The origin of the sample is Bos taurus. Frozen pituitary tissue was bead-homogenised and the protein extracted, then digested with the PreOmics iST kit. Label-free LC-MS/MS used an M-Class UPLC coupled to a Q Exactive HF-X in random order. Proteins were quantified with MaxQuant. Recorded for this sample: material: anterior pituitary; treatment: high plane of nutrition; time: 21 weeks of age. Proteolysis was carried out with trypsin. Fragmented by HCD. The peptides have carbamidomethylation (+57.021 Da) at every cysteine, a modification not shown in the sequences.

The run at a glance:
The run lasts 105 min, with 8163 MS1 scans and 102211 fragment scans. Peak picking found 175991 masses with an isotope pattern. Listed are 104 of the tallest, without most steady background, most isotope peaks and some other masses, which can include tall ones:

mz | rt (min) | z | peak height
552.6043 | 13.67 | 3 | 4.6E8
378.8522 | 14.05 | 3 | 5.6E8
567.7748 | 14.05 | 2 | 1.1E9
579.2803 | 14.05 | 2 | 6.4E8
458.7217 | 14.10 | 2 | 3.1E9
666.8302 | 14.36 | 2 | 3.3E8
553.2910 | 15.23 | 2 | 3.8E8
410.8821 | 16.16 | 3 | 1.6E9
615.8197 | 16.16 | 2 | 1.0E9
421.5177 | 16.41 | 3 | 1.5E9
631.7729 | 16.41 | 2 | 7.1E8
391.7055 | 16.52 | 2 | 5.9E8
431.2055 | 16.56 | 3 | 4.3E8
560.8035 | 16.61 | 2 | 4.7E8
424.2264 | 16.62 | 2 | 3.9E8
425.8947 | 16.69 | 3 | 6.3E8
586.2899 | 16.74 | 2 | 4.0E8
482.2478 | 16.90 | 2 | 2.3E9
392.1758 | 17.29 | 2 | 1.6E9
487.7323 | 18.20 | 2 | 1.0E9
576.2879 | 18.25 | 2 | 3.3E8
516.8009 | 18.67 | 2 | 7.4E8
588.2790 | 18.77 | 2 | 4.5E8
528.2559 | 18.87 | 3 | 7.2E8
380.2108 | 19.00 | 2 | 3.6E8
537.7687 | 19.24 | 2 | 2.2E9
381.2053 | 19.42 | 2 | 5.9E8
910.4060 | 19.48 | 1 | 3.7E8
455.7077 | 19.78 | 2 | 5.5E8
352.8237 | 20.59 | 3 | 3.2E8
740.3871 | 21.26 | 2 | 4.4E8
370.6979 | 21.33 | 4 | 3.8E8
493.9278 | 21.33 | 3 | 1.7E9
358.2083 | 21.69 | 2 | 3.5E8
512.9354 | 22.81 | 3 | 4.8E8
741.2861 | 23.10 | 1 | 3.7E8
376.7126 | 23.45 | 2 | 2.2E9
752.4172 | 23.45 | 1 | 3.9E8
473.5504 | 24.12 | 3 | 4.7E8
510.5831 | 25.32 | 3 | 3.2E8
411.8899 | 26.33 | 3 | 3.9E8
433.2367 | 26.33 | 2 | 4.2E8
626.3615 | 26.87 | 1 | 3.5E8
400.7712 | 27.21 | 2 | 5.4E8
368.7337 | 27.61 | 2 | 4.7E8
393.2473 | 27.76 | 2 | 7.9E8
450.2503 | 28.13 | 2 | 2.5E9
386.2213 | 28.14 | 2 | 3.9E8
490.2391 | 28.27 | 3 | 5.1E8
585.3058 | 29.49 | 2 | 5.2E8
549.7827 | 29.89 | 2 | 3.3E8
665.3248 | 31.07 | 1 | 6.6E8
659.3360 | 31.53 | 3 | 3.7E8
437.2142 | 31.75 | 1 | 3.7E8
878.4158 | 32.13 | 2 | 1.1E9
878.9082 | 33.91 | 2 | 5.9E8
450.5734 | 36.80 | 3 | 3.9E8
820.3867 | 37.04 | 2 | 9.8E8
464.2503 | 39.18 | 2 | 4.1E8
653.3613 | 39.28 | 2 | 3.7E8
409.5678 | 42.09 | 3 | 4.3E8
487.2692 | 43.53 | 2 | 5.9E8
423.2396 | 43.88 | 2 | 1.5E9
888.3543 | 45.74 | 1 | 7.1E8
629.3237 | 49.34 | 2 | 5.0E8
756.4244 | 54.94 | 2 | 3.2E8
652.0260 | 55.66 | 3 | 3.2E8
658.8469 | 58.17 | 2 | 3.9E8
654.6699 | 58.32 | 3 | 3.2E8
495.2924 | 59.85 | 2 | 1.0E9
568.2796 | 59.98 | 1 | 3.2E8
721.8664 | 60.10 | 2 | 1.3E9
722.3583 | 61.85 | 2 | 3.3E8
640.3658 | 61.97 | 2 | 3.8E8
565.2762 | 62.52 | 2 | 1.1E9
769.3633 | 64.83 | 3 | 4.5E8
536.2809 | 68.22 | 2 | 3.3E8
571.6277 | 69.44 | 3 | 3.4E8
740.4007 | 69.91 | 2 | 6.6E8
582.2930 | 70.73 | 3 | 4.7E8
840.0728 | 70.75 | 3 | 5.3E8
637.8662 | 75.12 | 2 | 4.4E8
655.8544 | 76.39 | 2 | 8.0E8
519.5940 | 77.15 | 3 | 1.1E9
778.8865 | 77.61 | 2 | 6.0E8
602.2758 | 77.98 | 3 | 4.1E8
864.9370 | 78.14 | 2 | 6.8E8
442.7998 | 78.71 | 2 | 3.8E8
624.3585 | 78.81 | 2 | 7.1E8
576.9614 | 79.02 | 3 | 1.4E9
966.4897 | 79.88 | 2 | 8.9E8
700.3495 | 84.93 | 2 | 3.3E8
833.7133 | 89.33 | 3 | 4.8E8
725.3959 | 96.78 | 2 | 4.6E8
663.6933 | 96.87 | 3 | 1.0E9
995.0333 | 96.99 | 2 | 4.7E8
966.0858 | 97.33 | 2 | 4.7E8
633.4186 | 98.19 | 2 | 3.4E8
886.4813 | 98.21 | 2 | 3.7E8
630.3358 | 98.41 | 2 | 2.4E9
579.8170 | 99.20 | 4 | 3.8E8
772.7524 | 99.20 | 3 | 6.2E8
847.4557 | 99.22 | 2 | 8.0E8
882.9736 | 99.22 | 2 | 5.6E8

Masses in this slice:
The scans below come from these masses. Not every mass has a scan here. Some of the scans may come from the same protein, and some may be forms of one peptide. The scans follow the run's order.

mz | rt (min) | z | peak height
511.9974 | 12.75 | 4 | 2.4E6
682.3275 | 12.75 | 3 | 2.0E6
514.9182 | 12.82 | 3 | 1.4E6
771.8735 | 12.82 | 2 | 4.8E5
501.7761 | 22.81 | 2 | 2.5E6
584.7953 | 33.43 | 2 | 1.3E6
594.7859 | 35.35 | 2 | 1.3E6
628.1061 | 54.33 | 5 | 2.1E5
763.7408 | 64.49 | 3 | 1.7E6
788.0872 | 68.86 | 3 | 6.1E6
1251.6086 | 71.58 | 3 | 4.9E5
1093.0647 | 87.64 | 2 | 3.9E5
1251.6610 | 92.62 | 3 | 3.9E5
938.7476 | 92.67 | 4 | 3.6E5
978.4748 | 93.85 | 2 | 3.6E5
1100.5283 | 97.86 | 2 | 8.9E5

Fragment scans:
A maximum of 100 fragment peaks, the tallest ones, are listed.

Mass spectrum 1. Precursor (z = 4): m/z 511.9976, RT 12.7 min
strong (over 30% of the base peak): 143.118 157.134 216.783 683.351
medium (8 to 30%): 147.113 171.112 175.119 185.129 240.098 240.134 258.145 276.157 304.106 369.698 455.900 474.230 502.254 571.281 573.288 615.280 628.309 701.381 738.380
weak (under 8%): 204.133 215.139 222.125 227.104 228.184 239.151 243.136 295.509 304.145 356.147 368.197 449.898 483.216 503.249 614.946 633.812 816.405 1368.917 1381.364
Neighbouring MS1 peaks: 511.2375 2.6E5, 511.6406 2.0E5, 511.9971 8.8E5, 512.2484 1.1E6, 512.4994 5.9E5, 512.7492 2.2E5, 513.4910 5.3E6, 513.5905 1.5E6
Proposed peptides:
1) ALEQKDEASEQDKAPEEK | probable
Protein: Microtubule associated protein 1A (MAP1A, A0A3Q1M9Z4)
Identified fragments: 147.113: y1, 157.134: a2, 185.129: b2, 215.139: internal-LE-CO, 227.104: internal-PE, 243.136: internal-LE, 258.145: y2-H2O, 276.157: y2, 356.147: internal-PEE, 502.254: y4, 573.288: y5, 615.280: b11²⁺, 701.381: y6, 816.405: y7

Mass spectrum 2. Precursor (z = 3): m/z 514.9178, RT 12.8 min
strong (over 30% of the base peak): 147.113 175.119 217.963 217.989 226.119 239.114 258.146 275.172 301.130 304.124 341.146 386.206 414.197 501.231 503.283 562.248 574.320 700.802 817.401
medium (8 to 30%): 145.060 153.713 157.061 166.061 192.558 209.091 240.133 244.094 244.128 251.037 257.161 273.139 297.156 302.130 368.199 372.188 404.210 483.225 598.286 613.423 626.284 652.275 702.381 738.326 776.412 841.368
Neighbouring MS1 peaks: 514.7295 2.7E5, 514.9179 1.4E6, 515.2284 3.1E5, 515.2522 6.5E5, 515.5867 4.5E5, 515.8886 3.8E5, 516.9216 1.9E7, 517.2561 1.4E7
Proposed peptides:
1) DKAGEPQDQAVEQK | confident
Protein: Microtubule associated protein 1A (MAP1A, A0A3Q1M9Z4)
Identified fragments: 147.113: y1, 226.119: b2-H2O, 244.094: internal-QD, 244.128: b2, 257.161: y2-H2O, 258.146: y2-NH3, 275.172: y2, 297.156: b3-H2O, 341.146: internal-PQD, 372.188: b4, 386.206: y3-H2O, 404.210: y3, 414.197: internal-DQAV, 483.225: b5-H2O, 501.231: b5, 503.283: y4, 574.320: y5, 598.286: b6, 626.284: b12-NH3²⁺, 702.381: y6, 817.401: y7, 841.368: b8

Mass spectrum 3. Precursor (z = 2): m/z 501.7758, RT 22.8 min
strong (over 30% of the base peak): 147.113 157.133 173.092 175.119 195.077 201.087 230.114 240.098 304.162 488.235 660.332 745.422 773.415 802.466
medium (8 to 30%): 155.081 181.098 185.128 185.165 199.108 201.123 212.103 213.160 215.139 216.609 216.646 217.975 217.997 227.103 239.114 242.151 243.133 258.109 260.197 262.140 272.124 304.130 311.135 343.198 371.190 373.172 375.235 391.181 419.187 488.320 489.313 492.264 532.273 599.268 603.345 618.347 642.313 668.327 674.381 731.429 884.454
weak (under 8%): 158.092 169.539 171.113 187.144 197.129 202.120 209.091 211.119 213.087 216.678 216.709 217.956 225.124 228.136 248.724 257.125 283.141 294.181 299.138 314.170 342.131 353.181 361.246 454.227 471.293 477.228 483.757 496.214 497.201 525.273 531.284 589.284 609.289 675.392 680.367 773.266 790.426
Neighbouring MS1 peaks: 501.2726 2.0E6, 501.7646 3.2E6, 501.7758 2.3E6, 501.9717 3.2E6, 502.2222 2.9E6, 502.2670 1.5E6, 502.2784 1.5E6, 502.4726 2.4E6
Proposed peptides:
1) AEALEQTIK | confident
Protein: Microtubule associated protein 1A (MAP1A, A0A3Q1M9Z4)
Identified fragments: 147.113: y1, 173.092: a2, 201.087: b2, 260.197: y2, 272.124: b3, 314.170: internal-EAL, 353.181: internal-LEQ-H2O, 361.246: y3, 371.190: internal-LEQ, 471.293: y4-H2O, 618.347: y5, 642.313: b6, 731.429: y6, 802.466: y7
Probable co-eluting peptide: TQLQLDER [z=2] - 175.119: y1, 230.114: b2, 304.162: y2, 343.198: b3, 419.187: y3, 532.273: y4, 660.332: y5, 773.415: y6

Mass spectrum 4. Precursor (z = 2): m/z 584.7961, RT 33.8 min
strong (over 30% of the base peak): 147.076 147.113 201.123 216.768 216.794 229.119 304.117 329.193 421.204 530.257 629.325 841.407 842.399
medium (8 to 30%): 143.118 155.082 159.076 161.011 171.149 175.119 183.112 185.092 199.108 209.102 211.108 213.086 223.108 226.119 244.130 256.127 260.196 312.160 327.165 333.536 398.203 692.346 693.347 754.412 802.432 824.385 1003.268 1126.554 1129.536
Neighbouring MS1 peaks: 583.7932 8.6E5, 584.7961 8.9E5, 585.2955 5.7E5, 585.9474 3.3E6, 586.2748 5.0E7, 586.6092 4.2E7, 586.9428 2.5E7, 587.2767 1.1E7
Proposed peptides:
1) EVVPDVPEER | confident
Protein: Microtubule associated protein 1A (MAP1A, A0A3Q1M9Z4)
Identified fragments: 175.119: y1, 201.123: a2, 211.108: b2-H2O, 229.119: b2, 421.204: y7²⁺, 530.257: y4, 629.325: y5, 824.385: y7-NH3, 841.407: y7

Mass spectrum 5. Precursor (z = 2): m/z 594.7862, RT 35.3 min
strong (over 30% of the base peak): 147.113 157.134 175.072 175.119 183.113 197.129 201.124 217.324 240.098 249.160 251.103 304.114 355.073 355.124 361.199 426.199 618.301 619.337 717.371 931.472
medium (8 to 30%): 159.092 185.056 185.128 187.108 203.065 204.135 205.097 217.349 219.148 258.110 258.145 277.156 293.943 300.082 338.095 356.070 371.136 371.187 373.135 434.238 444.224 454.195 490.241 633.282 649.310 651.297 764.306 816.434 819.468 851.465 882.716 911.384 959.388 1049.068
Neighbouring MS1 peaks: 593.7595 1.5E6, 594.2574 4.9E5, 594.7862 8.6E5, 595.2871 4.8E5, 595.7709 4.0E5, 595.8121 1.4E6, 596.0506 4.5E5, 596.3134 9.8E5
Proposed peptides:
1) EQDVVQEWR | confident
Protein: Microtubule associated protein 1A (MAP1A, A0A3Q1M9Z4)
Identified fragments: 159.092: immonium W, 175.119: y1, 240.098: b2-H2O, 258.110: b2, 355.124: b3-H2O, 361.199: y2, 373.135: b3, 454.195: b4-H2O, 490.241: y3, 618.301: y4, 717.371: y5, 816.434: y6, 931.472: y7

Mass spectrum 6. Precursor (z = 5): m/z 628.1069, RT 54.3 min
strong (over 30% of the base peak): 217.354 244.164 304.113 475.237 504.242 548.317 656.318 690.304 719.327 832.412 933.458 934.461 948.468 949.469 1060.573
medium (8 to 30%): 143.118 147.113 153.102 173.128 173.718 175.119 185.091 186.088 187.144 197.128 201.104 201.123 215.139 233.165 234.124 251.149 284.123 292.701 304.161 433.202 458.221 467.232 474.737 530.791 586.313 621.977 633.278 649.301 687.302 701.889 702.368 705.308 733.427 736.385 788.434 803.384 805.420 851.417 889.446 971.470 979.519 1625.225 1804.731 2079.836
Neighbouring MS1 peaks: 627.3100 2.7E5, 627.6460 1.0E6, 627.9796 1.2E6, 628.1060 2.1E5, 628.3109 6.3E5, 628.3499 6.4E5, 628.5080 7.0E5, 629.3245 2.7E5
Proposed peptides:
1) LHGQYGPPMFAAPGHALHPGEPALGEAEER | probable
Protein: Microtubule associated protein 1A (MAP1A, A0A3Q1M9Z4)
Identified fragments: 175.119: y1, 251.149: b2, 284.123: internal-PGE, 304.161: y2, 433.202: y3, 504.242: y4, 633.278: y5, 656.318: b6, 690.304: y6, 803.384: y7, 832.412: b8-H2O, 933.458: b18-NH3²⁺, 971.470: y9

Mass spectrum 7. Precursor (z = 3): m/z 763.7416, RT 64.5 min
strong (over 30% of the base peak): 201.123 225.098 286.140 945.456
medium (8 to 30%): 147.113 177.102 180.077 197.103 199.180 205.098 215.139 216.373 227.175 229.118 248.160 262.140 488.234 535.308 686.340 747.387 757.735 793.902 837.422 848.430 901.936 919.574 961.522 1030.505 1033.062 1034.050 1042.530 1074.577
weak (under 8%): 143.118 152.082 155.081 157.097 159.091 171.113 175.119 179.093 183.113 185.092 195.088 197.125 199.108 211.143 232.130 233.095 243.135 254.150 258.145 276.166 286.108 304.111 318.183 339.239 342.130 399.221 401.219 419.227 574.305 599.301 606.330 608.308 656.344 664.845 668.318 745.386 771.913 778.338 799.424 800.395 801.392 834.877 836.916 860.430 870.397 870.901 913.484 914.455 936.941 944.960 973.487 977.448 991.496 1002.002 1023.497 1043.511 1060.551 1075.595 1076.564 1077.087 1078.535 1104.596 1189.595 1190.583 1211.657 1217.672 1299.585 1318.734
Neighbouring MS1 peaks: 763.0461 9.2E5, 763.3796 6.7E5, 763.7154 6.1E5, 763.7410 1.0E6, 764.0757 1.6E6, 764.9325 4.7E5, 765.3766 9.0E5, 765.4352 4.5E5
Proposed peptides:
1) HSPGVITSLGEHILTPDSSLTK | confident
Protein: Microtubule associated protein 1A (MAP1A, A0A3Q1M9Z4)
Identified fragments: 147.113: y1, 197.103: a2, 225.098: b2, 248.160: y2, 254.150: internal-PGV, 258.145: internal-SLG, 535.308: y5, 599.301: b12-H2O²⁺, 606.330: y11²⁺, 608.308: b12²⁺, 664.845: b13²⁺, 747.387: y7, 757.735: p-H2O³⁺, 771.913: b15²⁺, 799.424: y15²⁺, 848.430: y8, 961.522: y9, 1033.062: y20²⁺, 1060.551: b11-H2O, 1076.564: y21²⁺, 1078.535: b11, 1211.657: y11

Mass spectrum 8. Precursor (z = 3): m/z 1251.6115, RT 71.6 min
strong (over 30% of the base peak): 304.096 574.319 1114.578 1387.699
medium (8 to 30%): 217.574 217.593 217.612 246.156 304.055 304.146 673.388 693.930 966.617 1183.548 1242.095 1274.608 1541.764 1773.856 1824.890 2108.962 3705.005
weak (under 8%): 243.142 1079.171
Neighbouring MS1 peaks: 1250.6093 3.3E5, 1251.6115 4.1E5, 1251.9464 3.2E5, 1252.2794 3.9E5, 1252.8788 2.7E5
Proposed peptides:
1) AAPPRFPTGTYDLPGPEGPGPFEASQPADSAVPATASK as its M+1 isotope | possible
Protein: Microtubule associated protein 1A (MAP1A, A0A3Q1M9Z4), if the peptide is right
Identified fragments: 574.319: y6, 673.388: y7, 1114.578: y12, 1274.608: b12, 1387.699: b13, 1541.764: b15, 1773.856: y18, 1824.890: b18

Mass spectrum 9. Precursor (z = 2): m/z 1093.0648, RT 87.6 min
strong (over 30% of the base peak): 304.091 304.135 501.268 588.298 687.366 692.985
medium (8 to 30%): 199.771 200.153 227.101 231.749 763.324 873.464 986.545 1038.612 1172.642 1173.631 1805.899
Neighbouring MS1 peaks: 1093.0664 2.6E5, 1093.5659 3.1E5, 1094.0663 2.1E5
Proposed peptides:
1) GLSPEEAESLSVLSVVSPDAAK | probable
Protein: Microtubule associated protein 1A (MAP1A, A0A3Q1M9Z4)
Identified fragments: 501.268: y5, 588.298: y6, 687.366: y7, 873.464: y9, 986.545: y10, 1172.642: y12

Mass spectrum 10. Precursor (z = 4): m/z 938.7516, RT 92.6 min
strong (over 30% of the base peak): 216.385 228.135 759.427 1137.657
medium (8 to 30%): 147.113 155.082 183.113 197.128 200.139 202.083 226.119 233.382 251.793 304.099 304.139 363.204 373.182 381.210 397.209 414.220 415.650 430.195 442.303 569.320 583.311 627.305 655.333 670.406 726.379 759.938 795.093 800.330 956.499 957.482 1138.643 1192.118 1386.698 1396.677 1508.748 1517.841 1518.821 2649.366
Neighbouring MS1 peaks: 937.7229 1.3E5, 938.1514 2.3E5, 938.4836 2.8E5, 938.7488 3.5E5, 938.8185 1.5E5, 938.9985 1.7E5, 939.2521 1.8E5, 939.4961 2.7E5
Proposed peptides:
1) DEKPLPLDTAEEGLPSTAAQVAPPSVPGLEAEVPVVK as its M+1 isotope | possible
Protein: Microtubule associated protein 1A (MAP1A, A0A3Q1M9Z4), if the peptide is right
Identified fragments: 147.113: y1, 381.210: internal-PPSV, 397.209: internal-EGLP, 442.303: y4, 569.320: y11²⁺, 583.311: b5, 670.406: y6, 759.427: y15²⁺, 1137.657: y11, 1508.748: b14, 1517.841: y15

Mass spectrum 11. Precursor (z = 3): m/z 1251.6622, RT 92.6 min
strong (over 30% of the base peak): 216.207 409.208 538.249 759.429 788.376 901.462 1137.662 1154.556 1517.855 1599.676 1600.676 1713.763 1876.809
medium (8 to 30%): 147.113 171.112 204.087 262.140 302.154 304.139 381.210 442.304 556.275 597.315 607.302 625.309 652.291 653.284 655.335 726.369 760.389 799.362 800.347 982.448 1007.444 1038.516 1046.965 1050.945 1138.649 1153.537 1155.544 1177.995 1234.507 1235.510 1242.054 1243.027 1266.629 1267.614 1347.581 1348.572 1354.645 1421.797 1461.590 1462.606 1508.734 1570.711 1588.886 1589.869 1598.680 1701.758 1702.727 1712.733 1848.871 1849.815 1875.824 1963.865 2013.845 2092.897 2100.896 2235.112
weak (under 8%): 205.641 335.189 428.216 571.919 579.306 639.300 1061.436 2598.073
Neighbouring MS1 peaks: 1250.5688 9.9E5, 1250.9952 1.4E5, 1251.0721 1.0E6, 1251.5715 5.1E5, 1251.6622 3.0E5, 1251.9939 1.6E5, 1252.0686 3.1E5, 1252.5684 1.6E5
Proposed peptides:
1) DEKPLPLDTAEEGLPSTAAQVAPPSVPGLEAEVPVVK as its M+2 isotope | possible
Protein: Microtubule associated protein 1A (MAP1A, A0A3Q1M9Z4), if the peptide is right
Identified fragments: 147.113: y1, 442.304: y4, 759.429: y15²⁺, 1137.662: y11, 1508.734: b14, 1517.855: y15, 1588.886: y16

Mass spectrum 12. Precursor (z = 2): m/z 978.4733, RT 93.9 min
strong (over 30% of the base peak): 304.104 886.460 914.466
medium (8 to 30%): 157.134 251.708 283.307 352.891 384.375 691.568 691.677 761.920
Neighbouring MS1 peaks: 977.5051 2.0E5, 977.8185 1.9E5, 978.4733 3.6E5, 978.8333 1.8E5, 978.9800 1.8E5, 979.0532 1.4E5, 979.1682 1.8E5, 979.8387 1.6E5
Proposed peptides:
1) ETSPSSREPAGEQKEPAR | possible
Protein: Microtubule associated protein 1A (MAP1A, A0A3Q1M9Z4), if the peptide is right
Identified fragments: 914.466: y8

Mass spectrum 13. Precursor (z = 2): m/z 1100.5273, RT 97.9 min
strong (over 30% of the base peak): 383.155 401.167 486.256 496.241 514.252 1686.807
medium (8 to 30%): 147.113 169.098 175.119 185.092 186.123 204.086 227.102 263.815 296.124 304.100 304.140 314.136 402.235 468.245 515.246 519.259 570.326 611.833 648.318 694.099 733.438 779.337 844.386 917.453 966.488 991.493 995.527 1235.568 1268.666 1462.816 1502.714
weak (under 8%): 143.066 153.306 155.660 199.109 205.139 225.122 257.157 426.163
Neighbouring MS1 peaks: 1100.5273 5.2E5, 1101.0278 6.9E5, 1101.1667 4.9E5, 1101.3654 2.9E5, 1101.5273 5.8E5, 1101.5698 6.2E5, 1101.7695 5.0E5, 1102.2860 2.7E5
Proposed peptides:
1) SPESLPSPAVEDIVMEWEGK | confident
Protein: Microtubule associated protein 1A (MAP1A, A0A3Q1M9Z4)
Identified fragments: 147.113: y1, 169.098: internal-PA, 185.092: b2, 186.123: y2-H2O, 199.109: internal-PE-CO, 227.102: internal-PE, 296.124: b3-H2O, 314.136: b3, 383.155: b4-H2O, 401.167: b4, 486.256: a5, 496.241: b5-H2O, 514.252: b5, 519.259: y4, 779.337: y6, 991.493: y8, 1235.568: y10, 1502.714: y13, 1686.807: y15

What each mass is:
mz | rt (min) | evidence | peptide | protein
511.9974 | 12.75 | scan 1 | ALEQKDEASEQDKAPEEK | MAP1A
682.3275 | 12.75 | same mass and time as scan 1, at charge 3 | ALEQKDEASEQDKAPEEK | MAP1A
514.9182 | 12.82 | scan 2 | DKAGEPQDQAVEQK | MAP1A
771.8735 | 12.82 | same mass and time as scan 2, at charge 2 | DKAGEPQDQAVEQK | MAP1A
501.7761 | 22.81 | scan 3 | AEALEQTIK | MAP1A
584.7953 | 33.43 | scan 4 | EVVPDVPEER | MAP1A
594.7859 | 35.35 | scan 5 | EQDVVQEWR | MAP1A
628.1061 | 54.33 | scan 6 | LHGQYGPPMFAAPGHALHPGEPALGEAEER | MAP1A
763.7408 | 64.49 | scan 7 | HSPGVITSLGEHILTPDSSLTK | MAP1A
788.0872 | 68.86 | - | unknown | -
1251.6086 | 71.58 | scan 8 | AAPPRFPTGTYDLPGPEGPGPFEASQPADSAVPATASK as its M+1 isotope (uncertain) | MAP1A, if the peptide is right
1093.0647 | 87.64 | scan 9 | GLSPEEAESLSVLSVVSPDAAK | MAP1A
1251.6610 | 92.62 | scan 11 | DEKPLPLDTAEEGLPSTAAQVAPPSVPGLEAEVPVVK as its M+2 isotope (uncertain) | MAP1A, if the peptide is right
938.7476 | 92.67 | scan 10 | DEKPLPLDTAEEGLPSTAAQVAPPSVPGLEAEVPVVK as its M+1 isotope (uncertain) | MAP1A, if the peptide is right
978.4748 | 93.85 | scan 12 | ETSPSSREPAGEQKEPAR (uncertain) | MAP1A, if the peptide is right
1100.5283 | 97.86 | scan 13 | SPESLPSPAVEDIVMEWEGK | MAP1A

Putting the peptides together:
- Scans 1, 2, 3, 4, 5, 6, 7, 9 and 13: 9 peptides of Microtubule associated protein 1A (MAP1A, A0A3Q1M9Z4). These scans cover residues 824-833, 1185-1214, 1375-1396, 1536-1577, 1632-1645, 1835-1852, 1879-1887 and 1966-1974 of its 3122 residues. Scans 8, 10, 11 and 12 may belong here too.